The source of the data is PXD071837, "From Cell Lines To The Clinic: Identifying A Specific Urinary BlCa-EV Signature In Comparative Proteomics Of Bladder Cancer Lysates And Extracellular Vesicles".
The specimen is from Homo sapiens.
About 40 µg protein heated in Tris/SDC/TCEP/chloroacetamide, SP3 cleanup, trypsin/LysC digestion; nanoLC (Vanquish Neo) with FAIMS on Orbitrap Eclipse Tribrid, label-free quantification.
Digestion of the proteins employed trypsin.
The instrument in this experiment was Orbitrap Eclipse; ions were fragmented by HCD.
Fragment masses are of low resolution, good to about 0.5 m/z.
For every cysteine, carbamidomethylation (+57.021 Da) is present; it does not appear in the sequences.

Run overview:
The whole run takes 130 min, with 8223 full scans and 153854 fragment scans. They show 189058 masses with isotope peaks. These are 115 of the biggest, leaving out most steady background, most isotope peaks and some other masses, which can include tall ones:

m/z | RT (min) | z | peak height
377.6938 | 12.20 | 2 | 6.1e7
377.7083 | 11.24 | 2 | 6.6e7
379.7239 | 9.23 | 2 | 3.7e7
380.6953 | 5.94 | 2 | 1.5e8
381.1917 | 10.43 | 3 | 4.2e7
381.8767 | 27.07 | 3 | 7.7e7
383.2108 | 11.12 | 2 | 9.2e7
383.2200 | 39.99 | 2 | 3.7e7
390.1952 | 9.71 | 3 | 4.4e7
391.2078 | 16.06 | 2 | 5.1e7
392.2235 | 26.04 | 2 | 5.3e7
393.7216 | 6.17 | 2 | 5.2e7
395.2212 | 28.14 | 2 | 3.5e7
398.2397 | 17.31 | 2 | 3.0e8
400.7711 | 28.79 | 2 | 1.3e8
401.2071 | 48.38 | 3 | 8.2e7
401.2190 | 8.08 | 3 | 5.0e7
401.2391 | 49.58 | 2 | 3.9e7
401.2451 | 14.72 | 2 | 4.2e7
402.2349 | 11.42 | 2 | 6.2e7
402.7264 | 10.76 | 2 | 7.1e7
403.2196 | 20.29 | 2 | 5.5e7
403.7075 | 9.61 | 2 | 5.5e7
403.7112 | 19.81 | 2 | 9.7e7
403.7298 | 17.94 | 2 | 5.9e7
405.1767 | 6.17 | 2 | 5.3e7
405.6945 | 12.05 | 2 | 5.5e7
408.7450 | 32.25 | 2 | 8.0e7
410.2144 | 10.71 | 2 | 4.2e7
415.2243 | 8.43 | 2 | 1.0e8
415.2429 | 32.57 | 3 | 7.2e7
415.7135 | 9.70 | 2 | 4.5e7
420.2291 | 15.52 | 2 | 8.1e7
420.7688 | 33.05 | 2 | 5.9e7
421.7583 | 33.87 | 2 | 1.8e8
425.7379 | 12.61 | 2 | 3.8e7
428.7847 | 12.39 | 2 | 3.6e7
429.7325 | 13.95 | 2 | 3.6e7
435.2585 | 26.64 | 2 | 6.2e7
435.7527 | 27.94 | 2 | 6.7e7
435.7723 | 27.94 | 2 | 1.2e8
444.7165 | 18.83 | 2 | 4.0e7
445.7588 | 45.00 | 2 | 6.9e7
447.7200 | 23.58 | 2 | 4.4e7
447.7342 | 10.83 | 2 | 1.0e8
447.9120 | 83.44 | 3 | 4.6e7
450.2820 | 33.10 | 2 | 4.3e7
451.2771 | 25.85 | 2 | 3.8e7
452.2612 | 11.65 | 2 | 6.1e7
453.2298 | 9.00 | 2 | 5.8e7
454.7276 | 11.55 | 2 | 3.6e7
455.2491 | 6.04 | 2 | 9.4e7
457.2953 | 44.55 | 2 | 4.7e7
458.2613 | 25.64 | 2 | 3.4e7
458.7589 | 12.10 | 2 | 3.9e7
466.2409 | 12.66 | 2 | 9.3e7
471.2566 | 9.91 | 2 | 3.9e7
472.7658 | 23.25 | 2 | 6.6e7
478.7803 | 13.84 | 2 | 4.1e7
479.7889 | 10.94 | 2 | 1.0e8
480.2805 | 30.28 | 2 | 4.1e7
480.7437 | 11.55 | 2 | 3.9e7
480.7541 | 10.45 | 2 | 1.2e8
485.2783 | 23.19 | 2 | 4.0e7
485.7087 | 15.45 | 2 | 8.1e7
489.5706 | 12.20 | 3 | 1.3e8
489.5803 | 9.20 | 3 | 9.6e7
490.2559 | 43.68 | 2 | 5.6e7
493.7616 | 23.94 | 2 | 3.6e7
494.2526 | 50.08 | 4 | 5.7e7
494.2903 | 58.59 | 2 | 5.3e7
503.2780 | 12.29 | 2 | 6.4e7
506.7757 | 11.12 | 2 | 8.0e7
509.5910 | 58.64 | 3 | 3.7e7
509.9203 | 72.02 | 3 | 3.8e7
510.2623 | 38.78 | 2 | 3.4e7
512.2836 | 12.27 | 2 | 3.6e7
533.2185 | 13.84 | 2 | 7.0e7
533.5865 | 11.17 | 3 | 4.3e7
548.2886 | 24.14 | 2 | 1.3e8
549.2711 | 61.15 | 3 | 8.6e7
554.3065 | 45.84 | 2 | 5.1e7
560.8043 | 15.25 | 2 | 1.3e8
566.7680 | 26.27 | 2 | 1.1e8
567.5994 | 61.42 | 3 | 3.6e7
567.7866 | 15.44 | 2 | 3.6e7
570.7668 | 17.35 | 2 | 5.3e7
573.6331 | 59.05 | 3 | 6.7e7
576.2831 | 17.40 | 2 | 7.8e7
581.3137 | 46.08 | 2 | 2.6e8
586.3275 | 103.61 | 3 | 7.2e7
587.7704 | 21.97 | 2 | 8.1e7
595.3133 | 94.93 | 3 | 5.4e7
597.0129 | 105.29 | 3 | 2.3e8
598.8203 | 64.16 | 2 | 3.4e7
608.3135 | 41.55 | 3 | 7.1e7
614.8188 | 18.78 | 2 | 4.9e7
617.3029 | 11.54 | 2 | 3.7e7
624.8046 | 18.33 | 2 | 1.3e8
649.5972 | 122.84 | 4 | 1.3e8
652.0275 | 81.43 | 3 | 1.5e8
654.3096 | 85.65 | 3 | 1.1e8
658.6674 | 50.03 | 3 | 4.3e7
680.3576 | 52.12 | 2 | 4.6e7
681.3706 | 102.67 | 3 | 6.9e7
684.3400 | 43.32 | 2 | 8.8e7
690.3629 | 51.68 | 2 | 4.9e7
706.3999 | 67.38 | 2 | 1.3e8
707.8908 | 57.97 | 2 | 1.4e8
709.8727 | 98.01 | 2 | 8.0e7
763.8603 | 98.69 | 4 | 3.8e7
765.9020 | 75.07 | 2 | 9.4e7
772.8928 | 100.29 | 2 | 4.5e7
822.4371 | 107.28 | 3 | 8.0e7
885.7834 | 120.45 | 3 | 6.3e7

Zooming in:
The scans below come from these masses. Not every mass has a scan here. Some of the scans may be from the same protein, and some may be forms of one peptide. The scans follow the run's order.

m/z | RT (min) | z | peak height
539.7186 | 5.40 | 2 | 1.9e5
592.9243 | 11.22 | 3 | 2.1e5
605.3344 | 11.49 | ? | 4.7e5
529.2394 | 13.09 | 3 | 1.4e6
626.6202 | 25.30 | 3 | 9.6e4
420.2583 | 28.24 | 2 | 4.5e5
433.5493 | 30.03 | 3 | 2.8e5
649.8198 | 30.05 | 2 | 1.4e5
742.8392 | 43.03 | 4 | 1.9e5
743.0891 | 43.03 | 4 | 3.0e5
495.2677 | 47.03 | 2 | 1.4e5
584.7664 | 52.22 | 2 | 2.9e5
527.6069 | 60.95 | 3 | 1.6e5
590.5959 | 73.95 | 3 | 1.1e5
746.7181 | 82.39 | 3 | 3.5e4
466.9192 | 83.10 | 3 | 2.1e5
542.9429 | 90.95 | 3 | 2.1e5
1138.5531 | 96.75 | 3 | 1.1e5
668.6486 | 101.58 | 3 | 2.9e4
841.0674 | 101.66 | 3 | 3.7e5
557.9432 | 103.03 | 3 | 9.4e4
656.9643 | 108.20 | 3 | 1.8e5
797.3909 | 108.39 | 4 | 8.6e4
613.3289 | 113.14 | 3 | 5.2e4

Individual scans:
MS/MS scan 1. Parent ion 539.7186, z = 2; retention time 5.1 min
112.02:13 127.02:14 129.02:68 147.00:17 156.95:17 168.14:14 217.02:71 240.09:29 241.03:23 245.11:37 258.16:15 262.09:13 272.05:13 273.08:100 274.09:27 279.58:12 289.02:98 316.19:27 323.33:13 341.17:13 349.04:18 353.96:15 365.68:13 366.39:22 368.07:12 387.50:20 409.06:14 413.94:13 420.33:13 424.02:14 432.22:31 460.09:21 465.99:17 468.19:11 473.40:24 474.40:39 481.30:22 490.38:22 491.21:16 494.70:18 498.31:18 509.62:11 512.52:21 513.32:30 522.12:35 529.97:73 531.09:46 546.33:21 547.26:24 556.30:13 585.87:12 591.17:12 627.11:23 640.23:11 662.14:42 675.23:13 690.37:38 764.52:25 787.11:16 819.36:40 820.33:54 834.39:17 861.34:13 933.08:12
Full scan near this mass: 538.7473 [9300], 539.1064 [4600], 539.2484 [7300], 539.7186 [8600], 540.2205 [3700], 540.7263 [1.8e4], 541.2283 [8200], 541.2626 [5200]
Best candidate: DEATDGGGDNK
Match confidence: firm
Marked peaks: y1 = 147.00, y5 = 490.38, y6 = 547.26, y7 = 662.14, y9 = 834.39, b2 = 245.11, b3 = 316.19, y1-H2O = 129.02, a2 = 217.02

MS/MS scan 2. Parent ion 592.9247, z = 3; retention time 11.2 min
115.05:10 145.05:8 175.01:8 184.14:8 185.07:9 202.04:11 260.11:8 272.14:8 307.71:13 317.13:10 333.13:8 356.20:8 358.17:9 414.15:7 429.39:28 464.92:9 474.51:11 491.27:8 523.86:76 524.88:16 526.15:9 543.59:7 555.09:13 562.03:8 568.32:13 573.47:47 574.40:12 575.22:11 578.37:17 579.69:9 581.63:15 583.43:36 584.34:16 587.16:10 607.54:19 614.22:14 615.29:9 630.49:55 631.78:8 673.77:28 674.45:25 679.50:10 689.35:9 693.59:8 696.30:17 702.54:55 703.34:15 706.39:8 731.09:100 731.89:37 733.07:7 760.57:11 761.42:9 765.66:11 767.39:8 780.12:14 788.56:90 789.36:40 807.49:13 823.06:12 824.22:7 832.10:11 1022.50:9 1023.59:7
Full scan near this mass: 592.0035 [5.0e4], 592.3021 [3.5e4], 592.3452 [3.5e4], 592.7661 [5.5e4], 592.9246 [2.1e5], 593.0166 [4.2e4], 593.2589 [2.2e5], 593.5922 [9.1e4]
Best candidate: GGSN[+0.9840]GGSNVGMEDGERPR
Match confidence: good
Marked peaks: y1 = 175.01, y2 = 272.14, y5 = 614.22, y9 2+ = 523.86, y10 2+ = 573.47, y11 2+ = 630.49, y12 2+ = 673.77, y13 2+ = 702.54, y15 2+ = 788.56, y15 3+ = 526.15, y16 2+ = 832.10, y16 3+ = 555.09, b2 = 115.05, b3 = 202.04, b4 = 317.13, b3-H2O = 184.14, b6-NH3 = 414.15, y14 2+ or b9 = 731.09, p-H2O 3+ = 587.16

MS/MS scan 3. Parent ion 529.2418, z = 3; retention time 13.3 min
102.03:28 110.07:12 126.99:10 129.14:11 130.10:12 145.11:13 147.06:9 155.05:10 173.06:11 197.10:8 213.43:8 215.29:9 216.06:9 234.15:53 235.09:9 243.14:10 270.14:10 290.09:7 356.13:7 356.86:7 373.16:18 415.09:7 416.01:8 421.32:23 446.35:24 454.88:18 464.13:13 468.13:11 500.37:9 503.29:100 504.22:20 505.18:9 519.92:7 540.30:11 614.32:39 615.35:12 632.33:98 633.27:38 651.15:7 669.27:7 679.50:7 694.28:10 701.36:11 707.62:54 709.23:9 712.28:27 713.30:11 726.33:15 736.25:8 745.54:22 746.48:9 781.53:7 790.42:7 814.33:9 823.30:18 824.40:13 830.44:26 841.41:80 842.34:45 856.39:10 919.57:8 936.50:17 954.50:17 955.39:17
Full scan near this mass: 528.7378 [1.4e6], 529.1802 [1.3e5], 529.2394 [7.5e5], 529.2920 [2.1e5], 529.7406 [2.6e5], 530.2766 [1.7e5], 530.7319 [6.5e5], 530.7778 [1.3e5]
Best candidate: DGGGRGPDELEGPDSK
Match confidence: firm
Marked peaks: y1 = 147.06, y2 = 234.15, y4 = 446.35, y5 = 503.29, y6 = 632.33, y7 = 745.54, y14 2+ = 707.62, b2 = 173.06, b6 = 500.37, b8 = 712.28, b8 2+ = 356.86, b9 = 841.41, b9 2+ = 421.32, b10 = 954.50, y1-H2O = 129.14, y1-NH3 = 130.10, y6-H2O = 614.32, b2-H2O = 155.05, b10-H2O = 936.50, a2 = 145.11, y5 iso1 = 504.22, y6 iso1 = 633.27, b8 iso1 = 713.30, y7 iso1 = 746.48, b9 iso1 = 842.34

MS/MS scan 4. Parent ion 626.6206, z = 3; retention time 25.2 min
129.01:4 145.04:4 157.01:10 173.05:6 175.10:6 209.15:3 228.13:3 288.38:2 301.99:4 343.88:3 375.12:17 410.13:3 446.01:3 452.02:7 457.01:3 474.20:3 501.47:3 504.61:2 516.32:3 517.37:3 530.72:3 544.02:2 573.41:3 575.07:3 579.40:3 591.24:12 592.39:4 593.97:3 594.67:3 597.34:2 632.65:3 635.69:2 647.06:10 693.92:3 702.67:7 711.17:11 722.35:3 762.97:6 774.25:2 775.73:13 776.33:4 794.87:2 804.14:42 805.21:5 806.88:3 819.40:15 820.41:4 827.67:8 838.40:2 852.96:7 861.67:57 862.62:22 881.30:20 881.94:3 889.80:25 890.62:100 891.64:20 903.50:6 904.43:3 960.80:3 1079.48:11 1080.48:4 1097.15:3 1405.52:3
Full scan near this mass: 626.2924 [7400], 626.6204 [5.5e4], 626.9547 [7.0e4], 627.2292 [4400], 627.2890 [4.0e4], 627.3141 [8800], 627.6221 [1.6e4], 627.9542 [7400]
Best candidate: VGN[+0.9840]GEQGRPYPMTDAER
Match confidence: tentative
Close rivals: VGNGEQ[+0.9840]GRPYPMTDAER, speculative
Marked peaks under the best match: y1 = 175.10, y3 = 375.12, y5 = 591.24, y6 = 722.35, y7 = 819.40, y7 2+ = 410.13, y9 = 1079.48, y11 2+ = 647.06, y12 2+ = 711.17, y13 2+ = 775.73, y14 2+ = 804.14, y15 2+ = 861.67, y16 2+ = 889.80, b2 = 157.01, y14-H2O 2+ = 794.87, a2 = 129.01, y16-NH3 2+ or y16-H2O 2+ = 881.30, y5 iso1 = 592.39, y7 iso1 = 820.41, y9 iso1 = 1080.48

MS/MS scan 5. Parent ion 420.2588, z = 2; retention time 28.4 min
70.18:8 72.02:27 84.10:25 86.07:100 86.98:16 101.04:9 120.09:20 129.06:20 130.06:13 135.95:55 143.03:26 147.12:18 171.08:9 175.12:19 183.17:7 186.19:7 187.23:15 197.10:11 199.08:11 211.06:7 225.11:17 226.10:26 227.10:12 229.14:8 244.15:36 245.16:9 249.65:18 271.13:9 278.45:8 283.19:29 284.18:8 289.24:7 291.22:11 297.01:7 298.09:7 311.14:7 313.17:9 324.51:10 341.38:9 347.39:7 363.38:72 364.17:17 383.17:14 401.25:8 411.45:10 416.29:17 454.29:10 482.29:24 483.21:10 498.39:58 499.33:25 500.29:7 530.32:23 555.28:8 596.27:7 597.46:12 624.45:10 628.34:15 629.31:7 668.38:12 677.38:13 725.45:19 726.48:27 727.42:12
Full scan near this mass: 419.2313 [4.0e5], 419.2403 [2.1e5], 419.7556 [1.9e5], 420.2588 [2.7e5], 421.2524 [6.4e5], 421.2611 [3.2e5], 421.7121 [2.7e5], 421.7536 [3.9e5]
Best candidate: LPEGVVPK selected as M+1
Match confidence: good
Close rivals: KDPRVPK, speculative
Marked peaks under the best match: y1 = 147.12, y2 = 244.15, y5 = 499.33, y6 = 628.34, y7 = 725.45, y7 2+ = 363.38, b2 = 211.06, y1-H2O = 129.06, y5-NH3 = 482.29, a2 = 183.17, Imm-P = 70.18, Imm-V = 72.02, y5-NH3 iso1 = 483.21, y5 iso1 = 500.29, y6 iso1 = 629.31

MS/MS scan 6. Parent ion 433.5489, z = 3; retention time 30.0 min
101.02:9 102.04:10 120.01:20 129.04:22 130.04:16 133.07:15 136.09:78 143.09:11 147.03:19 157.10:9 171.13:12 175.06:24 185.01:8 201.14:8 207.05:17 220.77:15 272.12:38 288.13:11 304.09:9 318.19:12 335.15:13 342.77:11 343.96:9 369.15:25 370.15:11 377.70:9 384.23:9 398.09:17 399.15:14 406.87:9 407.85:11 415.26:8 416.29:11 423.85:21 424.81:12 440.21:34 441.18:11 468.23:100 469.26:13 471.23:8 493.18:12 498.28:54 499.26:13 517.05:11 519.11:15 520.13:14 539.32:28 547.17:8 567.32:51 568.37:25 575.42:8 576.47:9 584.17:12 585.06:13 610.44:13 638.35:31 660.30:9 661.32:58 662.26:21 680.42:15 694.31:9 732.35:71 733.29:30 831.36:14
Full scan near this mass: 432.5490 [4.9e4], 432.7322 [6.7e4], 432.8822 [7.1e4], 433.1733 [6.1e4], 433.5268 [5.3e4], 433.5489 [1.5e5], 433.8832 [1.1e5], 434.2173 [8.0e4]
Best candidate: RDPVVAYYCR
Match confidence: firm
Marked peaks: y1 = 175.06, y2 = 335.15, y3 = 498.28, y4 = 661.32, y5 = 732.35, y6 = 831.36, y6 2+ = 416.29, b2 = 272.12, b3 = 369.15, b4 = 468.23, b5 = 567.32, b6 = 638.35, y1-H2O = 157.10, a4 = 440.21, Imm-Y = 136.09, b4 iso1 = 469.26, y3 iso1 = 499.26, b5 iso1 = 568.37, y4 iso1 = 662.26, y5 iso1 = 733.29

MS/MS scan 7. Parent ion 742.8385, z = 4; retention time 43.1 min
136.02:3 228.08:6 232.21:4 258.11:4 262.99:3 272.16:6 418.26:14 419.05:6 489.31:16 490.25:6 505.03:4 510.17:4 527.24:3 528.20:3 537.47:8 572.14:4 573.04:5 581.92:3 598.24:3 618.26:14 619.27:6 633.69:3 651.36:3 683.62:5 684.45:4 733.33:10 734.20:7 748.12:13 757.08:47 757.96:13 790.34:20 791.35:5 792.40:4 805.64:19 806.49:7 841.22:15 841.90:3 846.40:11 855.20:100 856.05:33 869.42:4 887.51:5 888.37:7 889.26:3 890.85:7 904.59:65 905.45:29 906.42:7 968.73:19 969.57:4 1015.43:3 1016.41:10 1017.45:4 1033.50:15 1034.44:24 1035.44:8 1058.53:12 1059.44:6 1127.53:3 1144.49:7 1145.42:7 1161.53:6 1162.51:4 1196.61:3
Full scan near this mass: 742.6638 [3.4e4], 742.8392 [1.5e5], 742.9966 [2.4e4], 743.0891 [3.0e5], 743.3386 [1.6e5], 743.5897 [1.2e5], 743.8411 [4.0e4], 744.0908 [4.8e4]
Best candidate: FPDREENAVHSTEPVVQENGDEAGEGR
Match confidence: firm
Marked peaks: y2 = 232.21, y4 = 418.26, y5 = 489.31, y6 = 618.26, y7 = 733.33, y8 = 790.34, y10 = 1033.50, y11 = 1161.53, b7 = 888.37, b9 = 1058.53, b13 2+ = 757.08, b14 2+ = 805.64, b14 3+ = 537.47, b15 2+ = 855.20, b16 2+ = 904.59, b17 2+ = 968.73, y10-H2O = 1015.43, y10-NH3 = 1016.41, y11-NH3 = 1144.49, b13-H2O 2+ = 748.12, y5 iso1 = 490.25, y6 iso1 = 619.27, y8 iso1 = 791.35, b7 iso1 = 889.26, y10-NH3 iso1 = 1017.45, b9 iso1 = 1059.44

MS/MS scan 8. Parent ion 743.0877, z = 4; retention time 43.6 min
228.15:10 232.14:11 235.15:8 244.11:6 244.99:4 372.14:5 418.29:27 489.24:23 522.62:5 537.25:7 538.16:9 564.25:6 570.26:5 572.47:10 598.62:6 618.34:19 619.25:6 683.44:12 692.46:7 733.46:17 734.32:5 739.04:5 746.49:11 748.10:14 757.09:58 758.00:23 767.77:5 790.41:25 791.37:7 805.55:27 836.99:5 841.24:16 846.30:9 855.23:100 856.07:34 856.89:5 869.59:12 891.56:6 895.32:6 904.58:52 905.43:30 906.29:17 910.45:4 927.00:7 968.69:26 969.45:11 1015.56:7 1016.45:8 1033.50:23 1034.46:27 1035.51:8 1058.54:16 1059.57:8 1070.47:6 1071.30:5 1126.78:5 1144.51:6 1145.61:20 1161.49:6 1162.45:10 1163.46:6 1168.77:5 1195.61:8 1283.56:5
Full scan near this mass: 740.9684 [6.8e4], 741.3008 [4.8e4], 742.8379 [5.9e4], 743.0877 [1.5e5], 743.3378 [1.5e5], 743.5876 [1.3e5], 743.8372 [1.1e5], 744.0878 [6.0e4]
Relative to scan 7, this peptide measures about 1.00 Da heavier. Shared peaks include that scan's b16 2+, b17 2+, y2, y4, y5, y6, y7 and y8.
Best candidate: FPDREENAVHSTEPVVQEN[+0.9840]GDEAGEGR
Match confidence: good
Marked peaks: y2 = 232.14, y4 = 418.29, y5 = 489.24, y6 = 618.34, y7 = 733.46, y8 = 790.41, y9 = 905.43, y10 = 1034.46, y11 = 1162.45, b9 = 1058.54, b10 = 1195.61, b12 2+ = 692.46, b13 2+ = 757.09, b14 2+ = 805.55, b15 2+ = 855.23, b16 2+ = 904.58, b17 2+ = 968.69, y10-H2O = 1016.45, y11-H2O = 1144.51, b2-NH3 = 228.15, b13-H2O 2+ = 748.10, b20 3+ or a6 = 746.49, y6 iso1 = 619.25, y7 iso1 = 734.32, y8 iso1 = 791.37, y9 iso1 = 906.29, y10 iso1 = 1035.51, b9 iso1 = 1059.57, y11 iso1 = 1163.46

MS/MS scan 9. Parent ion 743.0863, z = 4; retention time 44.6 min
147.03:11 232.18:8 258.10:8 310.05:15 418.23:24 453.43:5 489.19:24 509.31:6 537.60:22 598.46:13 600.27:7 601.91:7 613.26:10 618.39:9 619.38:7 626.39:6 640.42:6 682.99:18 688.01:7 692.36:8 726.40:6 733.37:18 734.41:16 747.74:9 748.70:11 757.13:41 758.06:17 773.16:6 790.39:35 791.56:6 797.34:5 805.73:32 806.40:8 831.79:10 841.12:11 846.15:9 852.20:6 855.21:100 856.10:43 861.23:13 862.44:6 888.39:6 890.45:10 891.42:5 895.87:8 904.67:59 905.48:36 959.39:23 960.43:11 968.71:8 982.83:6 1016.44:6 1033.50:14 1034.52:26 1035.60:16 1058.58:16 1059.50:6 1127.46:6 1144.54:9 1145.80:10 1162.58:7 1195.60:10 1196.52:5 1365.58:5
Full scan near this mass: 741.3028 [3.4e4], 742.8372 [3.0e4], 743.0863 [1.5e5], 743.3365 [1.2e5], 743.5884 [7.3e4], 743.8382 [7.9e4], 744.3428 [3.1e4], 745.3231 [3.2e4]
The same precursor as scan 8. Recurring here: scan 8's y2, y4, y5, y6, y7, y8, y10 and y11.
Best candidate: FPDREENAVHSTEPVVQEN[+0.9840]GDEAGEGR
Match confidence: good
Marked peaks: y2 = 232.18, y4 = 418.23, y5 = 489.19, y6 = 618.39, y6 2+ = 310.05, y7 = 733.37, y8 = 790.39, y9 2+ = 453.43, y10 = 1034.52, y11 = 1162.58, b8 = 959.39, b9 = 1058.58, b10 = 1195.60, b10 2+ = 598.46, b12 2+ = 692.36, b13 2+ = 757.13, b14 2+ = 805.73, b14 3+ = 537.60, b15 2+ = 855.21, b16 2+ = 904.67, b17 2+ = 968.71, y6-H2O = 600.27, y10-H2O = 1016.44, y11-H2O = 1144.54, b12-H2O = 1365.58, b15-H2O 2+ = 846.15, y8 iso1 = 791.56, b8 iso1 = 960.43, y10 iso1 = 1035.60, b9 iso1 = 1059.50, b10 iso1 = 1196.52

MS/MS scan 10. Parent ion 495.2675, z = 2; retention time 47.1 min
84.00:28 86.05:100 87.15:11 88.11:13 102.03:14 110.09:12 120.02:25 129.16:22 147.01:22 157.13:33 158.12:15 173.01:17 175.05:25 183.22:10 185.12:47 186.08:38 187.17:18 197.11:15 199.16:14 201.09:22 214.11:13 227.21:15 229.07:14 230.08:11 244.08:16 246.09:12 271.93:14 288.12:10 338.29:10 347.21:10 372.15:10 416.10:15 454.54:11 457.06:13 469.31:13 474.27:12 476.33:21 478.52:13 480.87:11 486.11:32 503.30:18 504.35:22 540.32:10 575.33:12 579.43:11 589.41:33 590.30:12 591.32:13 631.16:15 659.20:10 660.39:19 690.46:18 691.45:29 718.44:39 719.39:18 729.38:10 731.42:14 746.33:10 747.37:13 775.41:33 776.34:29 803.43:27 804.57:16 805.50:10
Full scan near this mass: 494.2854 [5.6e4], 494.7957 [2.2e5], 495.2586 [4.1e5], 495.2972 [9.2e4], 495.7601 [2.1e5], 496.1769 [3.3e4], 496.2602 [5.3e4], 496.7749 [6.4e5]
Best candidate: KDLEESIR
Match confidence: tentative
Close rivals: SRSRSPGSR, speculative
Marked peaks under the best match: y1 = 175.05, y2 = 288.12, y4 = 504.35, y6 = 746.33, b2 = 244.08, y1-H2O = 157.13, Imm-L/I = 86.05

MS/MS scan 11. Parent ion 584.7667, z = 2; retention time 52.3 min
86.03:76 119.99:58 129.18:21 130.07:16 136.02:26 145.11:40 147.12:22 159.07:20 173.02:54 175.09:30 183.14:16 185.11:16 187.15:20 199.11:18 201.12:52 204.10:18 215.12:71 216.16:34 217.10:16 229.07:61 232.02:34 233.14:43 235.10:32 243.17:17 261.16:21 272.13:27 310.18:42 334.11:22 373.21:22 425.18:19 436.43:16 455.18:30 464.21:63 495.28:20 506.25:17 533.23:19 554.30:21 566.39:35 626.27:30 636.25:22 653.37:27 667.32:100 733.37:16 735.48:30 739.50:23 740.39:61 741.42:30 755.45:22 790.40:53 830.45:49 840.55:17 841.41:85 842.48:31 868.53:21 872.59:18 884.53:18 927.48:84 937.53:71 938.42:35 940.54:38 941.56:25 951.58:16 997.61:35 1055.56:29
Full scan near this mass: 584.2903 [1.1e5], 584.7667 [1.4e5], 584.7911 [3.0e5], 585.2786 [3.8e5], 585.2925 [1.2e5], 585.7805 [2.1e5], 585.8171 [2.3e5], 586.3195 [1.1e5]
Best candidate: ACFGAENLMR
Match confidence: fair
Marked peaks: y1 = 175.09, y4 = 533.23, y6 = 733.37, y7 = 790.40, y8 = 937.53, b2 = 232.02, b6 = 636.25, a2 = 204.10, Imm-L/I = 86.03, Imm-F = 119.99, y8 iso1 = 938.42

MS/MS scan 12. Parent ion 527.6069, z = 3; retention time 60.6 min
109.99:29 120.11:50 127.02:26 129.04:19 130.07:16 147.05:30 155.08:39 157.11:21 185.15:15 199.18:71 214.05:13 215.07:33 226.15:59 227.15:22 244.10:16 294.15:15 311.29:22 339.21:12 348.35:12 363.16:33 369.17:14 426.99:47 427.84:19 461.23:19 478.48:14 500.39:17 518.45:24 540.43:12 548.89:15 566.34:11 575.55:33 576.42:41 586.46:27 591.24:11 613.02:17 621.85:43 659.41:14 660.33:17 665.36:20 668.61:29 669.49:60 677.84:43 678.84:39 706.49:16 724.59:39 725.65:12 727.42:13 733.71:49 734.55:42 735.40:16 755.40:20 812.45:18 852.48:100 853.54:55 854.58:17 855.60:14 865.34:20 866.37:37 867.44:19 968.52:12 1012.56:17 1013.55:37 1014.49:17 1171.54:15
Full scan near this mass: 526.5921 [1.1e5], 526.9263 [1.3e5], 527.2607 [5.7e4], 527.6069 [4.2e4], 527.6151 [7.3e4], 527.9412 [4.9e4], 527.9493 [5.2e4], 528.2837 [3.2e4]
Best candidate: GPALAN[+0.9840]GFPSAHEALK
Match confidence: good
Marked peaks: y1 = 147.05, y7 = 755.40, y8 = 852.48, y8 2+ = 426.99, y9 2+ = 500.39, y11 = 1171.54, y11 2+ = 586.46, y12 2+ = 621.85, b2 = 155.08, b3 = 226.15, b4 = 339.21, y1-H2O = 129.04, y12-H2O 2+ = 613.02, a2 = 127.02, Imm-H = 109.99, Imm-F = 120.11, y8 iso1 = 853.54

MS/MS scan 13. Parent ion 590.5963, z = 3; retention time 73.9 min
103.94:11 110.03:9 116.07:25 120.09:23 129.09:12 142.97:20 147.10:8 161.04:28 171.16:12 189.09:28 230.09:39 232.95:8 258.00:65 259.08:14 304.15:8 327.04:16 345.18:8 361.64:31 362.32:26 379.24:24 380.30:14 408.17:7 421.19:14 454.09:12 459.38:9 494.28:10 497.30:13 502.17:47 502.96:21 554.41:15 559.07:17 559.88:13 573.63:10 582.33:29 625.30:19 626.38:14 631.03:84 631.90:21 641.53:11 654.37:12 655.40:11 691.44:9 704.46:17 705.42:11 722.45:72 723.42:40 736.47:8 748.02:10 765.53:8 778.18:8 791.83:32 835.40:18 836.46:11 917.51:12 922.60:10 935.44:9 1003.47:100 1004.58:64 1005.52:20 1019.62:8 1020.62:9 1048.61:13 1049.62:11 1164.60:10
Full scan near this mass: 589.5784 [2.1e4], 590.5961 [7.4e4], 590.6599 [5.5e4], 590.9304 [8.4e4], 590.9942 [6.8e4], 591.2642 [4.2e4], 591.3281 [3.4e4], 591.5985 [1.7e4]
Best candidate: STSSFPCPAGHFN[+0.9840]GFR
Match confidence: good
Marked peaks: y3 = 379.24, y4 = 494.28, y5 = 641.53, y6 = 778.18, y7 = 835.40, y8 2+ = 454.09, y9 = 1003.47, y9 2+ = 502.17, y10 2+ = 582.33, y11 2+ = 631.03, y11 3+ = 421.19, y12 2+ = 704.46, y13 2+ = 748.02, y14 2+ = 791.83, b2 = 189.09, b9 = 935.44, b2-H2O = 171.16, b3-H2O = 258.00, b4-H2O = 345.18, b9-H2O 2+ = 459.38, a2 = 161.04, y2-H2O or b6 2+ = 304.15, Imm-H = 110.03, Imm-F = 120.09, y7 iso1 = 836.46, y9 iso1 = 1004.58

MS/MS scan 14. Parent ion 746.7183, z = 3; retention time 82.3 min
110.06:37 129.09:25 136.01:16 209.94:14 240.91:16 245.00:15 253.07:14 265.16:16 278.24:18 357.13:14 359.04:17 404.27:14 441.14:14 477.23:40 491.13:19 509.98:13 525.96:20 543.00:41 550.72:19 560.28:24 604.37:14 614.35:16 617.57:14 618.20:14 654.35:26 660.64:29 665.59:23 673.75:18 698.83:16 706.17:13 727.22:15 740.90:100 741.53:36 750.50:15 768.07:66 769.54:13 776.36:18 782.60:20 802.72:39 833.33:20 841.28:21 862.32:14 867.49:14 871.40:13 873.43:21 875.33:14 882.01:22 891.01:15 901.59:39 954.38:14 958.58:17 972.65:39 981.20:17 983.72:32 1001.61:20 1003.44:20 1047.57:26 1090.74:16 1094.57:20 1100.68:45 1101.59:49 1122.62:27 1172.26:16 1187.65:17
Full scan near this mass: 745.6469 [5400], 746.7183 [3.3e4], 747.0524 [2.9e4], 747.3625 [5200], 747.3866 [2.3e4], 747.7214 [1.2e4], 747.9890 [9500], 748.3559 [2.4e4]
Best candidate: QLDHPLPTVHPQVTYAYMK
Match confidence: firm
Marked peaks: y2 = 278.24, y3 = 441.14, y6 = 776.36, y7 = 875.33, y8 = 1003.44, y9 = 1100.68, y9 2+ = 550.72, y13 2+ = 768.07, y15 2+ = 873.43, b3 = 357.13, b9 = 1001.61, b11 2+ = 618.20, b14 2+ = 782.60, b17 2+ = 981.20, y1-H2O = 129.09, b4-NH3 = 477.23, p-H2O 3+ = 740.90, Imm-H = 110.06, Imm-Y = 136.01

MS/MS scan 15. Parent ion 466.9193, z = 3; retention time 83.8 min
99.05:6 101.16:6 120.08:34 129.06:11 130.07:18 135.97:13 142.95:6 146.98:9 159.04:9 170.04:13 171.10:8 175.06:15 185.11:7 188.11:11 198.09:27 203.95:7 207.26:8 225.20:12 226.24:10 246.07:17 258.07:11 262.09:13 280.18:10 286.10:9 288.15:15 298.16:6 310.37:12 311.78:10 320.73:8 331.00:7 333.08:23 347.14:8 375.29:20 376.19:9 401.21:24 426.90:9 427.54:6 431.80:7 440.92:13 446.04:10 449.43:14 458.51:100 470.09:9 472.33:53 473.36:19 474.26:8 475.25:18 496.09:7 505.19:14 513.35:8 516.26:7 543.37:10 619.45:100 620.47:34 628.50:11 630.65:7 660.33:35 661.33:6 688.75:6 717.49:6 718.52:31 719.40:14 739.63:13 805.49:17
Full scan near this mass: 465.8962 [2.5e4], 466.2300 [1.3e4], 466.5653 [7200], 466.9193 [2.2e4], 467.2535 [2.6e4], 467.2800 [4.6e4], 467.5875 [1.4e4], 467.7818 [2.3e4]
Best candidate: CVAELGPQAVGAVK
Match confidence: fair
Close rivals: FGKAFAFSPDLAK, speculative
Marked peaks under the best match: y1 = 146.98, y2 = 246.07, b3 = 331.00, b10 2+ = 513.35, y1-H2O = 129.06, y1-NH3 = 130.07

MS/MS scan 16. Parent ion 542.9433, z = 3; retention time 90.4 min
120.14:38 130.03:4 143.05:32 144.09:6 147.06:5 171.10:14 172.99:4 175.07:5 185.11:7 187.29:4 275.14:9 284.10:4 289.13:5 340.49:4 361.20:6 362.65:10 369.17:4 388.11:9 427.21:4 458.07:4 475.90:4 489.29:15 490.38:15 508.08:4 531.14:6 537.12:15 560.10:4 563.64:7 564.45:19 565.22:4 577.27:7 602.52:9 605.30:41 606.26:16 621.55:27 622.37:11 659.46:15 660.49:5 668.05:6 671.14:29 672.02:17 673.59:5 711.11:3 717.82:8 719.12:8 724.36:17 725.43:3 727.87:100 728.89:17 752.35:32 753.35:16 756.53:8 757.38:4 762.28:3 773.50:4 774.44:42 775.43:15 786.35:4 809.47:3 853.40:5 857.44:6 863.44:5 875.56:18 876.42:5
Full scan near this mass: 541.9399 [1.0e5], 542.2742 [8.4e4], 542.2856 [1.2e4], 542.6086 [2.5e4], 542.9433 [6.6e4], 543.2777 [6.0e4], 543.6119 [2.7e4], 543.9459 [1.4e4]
Best candidate: DGIPKVDQFHLDDK
Match confidence: good
Marked peaks: y1 = 147.06, y6 = 774.44, y12 2+ = 727.87, b2 = 172.99, b8 = 853.40, b8 2+ = 427.21, y12-H2O 2+ = 719.12, p-H2O 3+ = 537.12, Imm-F = 120.14, y6 iso1 = 775.43

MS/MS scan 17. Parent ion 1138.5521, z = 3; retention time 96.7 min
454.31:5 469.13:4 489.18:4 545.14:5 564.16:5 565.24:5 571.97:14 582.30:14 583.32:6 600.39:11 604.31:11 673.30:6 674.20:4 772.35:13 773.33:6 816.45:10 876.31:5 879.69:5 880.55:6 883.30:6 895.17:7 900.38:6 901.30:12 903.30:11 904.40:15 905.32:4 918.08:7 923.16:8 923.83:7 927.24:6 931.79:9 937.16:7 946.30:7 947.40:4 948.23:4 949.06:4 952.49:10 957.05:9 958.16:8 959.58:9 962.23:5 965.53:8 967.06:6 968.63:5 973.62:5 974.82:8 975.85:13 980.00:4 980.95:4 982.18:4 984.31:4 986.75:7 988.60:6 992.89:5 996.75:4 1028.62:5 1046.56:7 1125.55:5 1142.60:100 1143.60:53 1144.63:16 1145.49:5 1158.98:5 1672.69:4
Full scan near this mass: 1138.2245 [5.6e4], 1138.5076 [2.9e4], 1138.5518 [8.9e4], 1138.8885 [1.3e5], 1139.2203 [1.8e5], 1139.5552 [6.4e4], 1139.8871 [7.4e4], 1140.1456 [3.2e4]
Best candidate: ALSQTVPSSGTN[+0.9840]GVSLPADCTGAVPAASPDTAAWR
Match confidence: speculative
Marked peaks: y5 = 604.31, y7 = 816.45, y8 = 903.30, y11 = 1142.60, y11 2+ = 571.97, b6 = 600.39, y10-NH3 = 1028.62, y11-NH3 = 1125.55, b6-H2O = 582.30, y11 iso1 = 1143.60

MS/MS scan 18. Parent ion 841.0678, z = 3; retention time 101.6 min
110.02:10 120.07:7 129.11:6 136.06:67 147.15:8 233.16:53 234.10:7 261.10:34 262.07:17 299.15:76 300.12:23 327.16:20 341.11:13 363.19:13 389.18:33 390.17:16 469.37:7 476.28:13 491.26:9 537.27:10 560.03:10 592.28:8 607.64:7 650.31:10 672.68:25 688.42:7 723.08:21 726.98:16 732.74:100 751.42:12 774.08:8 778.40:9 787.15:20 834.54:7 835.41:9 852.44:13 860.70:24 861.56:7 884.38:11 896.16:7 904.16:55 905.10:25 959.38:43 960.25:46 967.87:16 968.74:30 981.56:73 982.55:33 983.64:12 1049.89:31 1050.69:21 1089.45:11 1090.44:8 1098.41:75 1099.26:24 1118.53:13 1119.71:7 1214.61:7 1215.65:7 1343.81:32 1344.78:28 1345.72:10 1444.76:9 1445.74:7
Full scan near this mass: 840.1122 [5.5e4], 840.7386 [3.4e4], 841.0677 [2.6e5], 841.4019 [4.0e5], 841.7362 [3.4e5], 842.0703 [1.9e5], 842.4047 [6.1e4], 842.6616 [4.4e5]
Best candidate: YYPYQSFQTPQHPSFLFQDK
Match confidence: firm
Marked peaks: y1 = 147.15, y4 = 537.27, y5 = 650.31, y7 = 884.38, y8 = 981.56, y8 2+ = 491.26, y9 = 1118.53, y9 2+ = 560.03, y11 = 1343.81, y11 2+ = 672.68, y12 = 1444.76, y12 2+ = 723.08, y14 2+ = 860.70, y15 2+ = 904.16, y16 2+ = 967.87, y17 2+ = 1049.89, y18 2+ = 1098.41, y18 3+ = 732.74, b2 = 327.16, y1-H2O = 129.11, a2 = 299.15, y13 2+ or y19 3+ = 787.15, p-H2O 3+ = 835.41, Imm-H = 110.02, Imm-F = 120.07, Imm-Y = 136.06, y8 iso1 = 982.55, y9 iso1 = 1119.71, y11 iso1 = 1344.78, y12 iso1 = 1445.74

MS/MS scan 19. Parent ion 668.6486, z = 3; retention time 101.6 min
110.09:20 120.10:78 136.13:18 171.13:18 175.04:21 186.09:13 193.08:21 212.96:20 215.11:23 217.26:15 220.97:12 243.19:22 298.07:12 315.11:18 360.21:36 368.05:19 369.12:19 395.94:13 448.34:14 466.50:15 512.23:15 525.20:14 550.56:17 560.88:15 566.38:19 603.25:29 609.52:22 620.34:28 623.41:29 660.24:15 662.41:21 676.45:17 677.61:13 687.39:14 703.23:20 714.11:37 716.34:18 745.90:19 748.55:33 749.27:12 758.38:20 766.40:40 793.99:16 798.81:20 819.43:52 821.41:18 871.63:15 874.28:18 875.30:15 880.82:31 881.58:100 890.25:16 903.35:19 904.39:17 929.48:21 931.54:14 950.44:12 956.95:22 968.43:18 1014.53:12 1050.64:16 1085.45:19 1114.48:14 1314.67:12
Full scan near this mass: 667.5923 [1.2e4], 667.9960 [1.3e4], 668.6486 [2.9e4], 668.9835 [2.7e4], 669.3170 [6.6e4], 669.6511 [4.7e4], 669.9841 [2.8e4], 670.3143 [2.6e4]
Best candidate: FPDMSVIEEHANWSVSR
Match confidence: firm
Marked peaks: y1 = 175.04, y4 = 448.34, y6 = 748.55, y7 = 819.43, y9 = 1085.45, y12 2+ = 714.11, y15 2+ = 880.82, b3 = 360.21, b9 2+ = 525.20, a2 = 217.26, Imm-H = 110.09, Imm-F = 120.10

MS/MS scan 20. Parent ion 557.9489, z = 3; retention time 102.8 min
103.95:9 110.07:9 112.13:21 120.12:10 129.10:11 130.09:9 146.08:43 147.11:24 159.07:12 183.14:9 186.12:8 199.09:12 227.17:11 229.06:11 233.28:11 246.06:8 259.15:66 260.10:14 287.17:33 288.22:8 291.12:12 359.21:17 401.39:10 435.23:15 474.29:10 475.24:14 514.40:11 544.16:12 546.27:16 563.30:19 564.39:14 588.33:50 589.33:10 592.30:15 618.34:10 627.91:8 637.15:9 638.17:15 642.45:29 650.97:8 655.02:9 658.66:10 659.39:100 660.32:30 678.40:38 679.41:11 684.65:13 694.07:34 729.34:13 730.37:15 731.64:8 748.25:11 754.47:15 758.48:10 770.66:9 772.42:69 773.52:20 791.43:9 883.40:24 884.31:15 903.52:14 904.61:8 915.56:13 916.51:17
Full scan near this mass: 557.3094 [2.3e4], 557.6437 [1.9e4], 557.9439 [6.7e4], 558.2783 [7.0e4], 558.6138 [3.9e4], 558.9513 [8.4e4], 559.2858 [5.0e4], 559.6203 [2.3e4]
Best candidate: KEAGAGAQDAGAAEGAAVK
Match confidence: fair
Close rivals: MEQRGQNAPAASGARK, speculative
Marked peaks under the best match: y2 = 246.06, y18 2+ = 772.42, b16 2+ = 678.40, y1-H2O = 129.10, b5 2+ or y2-NH3 = 229.06, b12 2+ or b6 = 514.40

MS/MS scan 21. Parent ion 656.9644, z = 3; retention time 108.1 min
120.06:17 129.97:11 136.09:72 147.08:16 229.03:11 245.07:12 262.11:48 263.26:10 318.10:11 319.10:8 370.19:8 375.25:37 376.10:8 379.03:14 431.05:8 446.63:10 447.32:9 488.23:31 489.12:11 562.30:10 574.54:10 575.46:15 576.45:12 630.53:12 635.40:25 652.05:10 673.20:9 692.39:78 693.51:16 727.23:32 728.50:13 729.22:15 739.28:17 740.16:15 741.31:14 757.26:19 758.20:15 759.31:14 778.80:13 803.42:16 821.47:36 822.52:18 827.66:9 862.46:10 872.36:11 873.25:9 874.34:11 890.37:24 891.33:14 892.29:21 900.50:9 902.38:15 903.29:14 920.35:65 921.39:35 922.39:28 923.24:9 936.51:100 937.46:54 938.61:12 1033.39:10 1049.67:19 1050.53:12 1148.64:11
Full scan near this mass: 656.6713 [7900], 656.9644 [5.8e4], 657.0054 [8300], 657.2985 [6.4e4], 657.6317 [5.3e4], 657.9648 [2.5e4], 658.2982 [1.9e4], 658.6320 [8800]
Best candidate: unidentified

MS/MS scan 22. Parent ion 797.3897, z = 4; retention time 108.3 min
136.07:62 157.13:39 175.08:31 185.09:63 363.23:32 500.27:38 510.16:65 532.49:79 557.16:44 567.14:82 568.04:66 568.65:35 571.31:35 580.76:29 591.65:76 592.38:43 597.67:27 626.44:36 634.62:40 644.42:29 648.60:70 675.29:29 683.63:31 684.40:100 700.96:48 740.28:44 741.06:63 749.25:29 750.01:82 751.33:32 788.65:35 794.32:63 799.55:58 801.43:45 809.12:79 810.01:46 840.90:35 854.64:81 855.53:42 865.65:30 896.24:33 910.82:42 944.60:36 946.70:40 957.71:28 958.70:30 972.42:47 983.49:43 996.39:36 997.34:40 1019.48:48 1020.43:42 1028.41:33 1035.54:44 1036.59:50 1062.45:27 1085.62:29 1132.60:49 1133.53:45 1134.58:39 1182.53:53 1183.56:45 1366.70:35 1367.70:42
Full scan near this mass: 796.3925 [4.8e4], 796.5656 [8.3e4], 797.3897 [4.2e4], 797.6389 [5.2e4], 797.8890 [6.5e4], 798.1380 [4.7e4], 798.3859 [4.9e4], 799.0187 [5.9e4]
Best candidate: SPEEGAETPVYLALLPPDAEGPHGQFVSEK plus a sodium ion in place of a proton (+21.982 Da), site not determined
Match confidence: good
Marked peaks: y3 = 363.23, y7 = 794.32, y9 = 1028.41, y10 = 1085.62, y14 2+ = 749.25, y15 3+ = 532.49, y16 2+ = 854.64, y17 2+ = 910.82, y18 2+ = 946.70, y27 3+ = 958.70, b2 = 185.09, b5 = 500.27, b6 = 571.31, b10 = 1019.48, b13 = 1366.70, a2 = 157.13, b11 or y22 2+ = 1182.53, Imm-Y = 136.07

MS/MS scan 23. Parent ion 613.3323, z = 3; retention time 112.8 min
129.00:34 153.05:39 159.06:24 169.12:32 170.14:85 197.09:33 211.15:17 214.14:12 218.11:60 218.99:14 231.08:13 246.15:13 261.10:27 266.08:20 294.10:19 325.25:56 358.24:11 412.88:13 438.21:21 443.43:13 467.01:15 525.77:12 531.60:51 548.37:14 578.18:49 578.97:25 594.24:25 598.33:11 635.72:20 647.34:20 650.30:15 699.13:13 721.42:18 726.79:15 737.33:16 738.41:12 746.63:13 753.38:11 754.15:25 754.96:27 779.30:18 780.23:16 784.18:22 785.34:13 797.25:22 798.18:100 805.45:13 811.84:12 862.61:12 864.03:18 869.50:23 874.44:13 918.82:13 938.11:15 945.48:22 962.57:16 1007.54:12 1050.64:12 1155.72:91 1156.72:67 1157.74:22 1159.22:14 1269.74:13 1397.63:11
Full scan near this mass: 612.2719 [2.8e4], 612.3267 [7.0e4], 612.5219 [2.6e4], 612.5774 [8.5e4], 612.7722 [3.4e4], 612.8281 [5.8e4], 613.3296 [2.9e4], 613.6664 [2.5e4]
Best candidate: NMPVQLPLAHSGWLFK
Match confidence: firm
Marked peaks: y2 = 294.10, y5 = 650.30, y6 = 737.33, y7 = 874.44, y8 = 945.48, y10 = 1155.72, y10 2+ = 578.18, y12 2+ = 699.13, y14 2+ = 797.25, y14 3+ = 531.60, y15 2+ = 862.61, b2 = 246.15, y1-H2O = 129.00, a2 = 218.11, b8-H2O 2+ or y7 2+ = 438.21, Imm-W = 159.06, y10 iso1 = 1156.72

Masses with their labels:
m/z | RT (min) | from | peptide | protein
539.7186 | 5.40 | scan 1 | DEATDGGGDNK | CHD4
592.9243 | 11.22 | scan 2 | GGSN[+0.9840]GGSNVGMEDGERPR | PRRC2A
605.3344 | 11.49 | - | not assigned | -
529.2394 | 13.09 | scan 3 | DGGGRGPDELEGPDSK | PRRC2A
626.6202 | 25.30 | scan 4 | VGN[+0.9840]GEQGRPYPMTDAER (site uncertain) | GALNT10
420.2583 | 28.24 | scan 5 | LPEGVVPK selected as M+1 | -
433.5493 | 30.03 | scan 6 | RDPVVAYYCR | VTA1
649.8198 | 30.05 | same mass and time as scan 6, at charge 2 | RDPVVAYYCR | VTA1
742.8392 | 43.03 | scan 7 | FPDREENAVHSTEPVVQENGDEAGEGR | HDLBP
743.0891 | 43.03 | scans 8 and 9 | FPDREENAVHSTEPVVQEN[+0.9840]GDEAGEGR | HDLBP
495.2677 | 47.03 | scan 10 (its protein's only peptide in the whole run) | KDLEESIR (only a guess) | NEB, if the peptide is right (rests on one peptide)
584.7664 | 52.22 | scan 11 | ACFGAENLMR (uncertain) | GNL3L, if the peptide is right
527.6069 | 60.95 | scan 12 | GPALAN[+0.9840]GFPSAHEALK | PROSER2
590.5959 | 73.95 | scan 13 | STSSFPCPAGHFN[+0.9840]GFR | LGALS3BP
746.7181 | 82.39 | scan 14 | QLDHPLPTVHPQVTYAYMK | MTOR
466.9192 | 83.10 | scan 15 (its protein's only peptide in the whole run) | CVAELGPQAVGAVK (uncertain) | SCGB3A1, if the peptide is right (rests on one peptide)
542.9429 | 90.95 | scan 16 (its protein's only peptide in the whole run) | DGIPKVDQFHLDDK | STK31 (rests on one peptide)
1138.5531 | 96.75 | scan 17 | ALSQTVPSSGTN[+0.9840]GVSLPADCTGAVPAASPDTAAWR (only a guess) | RANBP3, if the peptide is right
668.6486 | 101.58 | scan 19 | FPDMSVIEEHANWSVSR | PIK3CA
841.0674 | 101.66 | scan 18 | YYPYQSFQTPQHPSFLFQDK | LGALS3BP
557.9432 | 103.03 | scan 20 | KEAGAGAQDAGAAEGAAVK (uncertain) | CDK11A, if the peptide is right
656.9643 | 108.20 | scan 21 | not assigned | -
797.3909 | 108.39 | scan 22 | SPEEGAETPVYLALLPPDAEGPHGQFVSEK and a sodium ion in place of a proton (+21.982 Da), position not fixed by the fragments | CBR1
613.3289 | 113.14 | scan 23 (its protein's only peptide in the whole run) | NMPVQLPLAHSGWLFK | POLR3D (rests on one peptide)

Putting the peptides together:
- Scans 2 and 3: 2 peptides of Protein PRRC2A (PRRC2A, P48634). These scans cover residues 209-224 and 1224-1241 of its 2157 residues.
- Scans 13 and 18: 2 peptides of Galectin-3-binding protein (LGALS3BP, Q08380). These scans cover residues 455-474 and 555-570 of its 585 residues.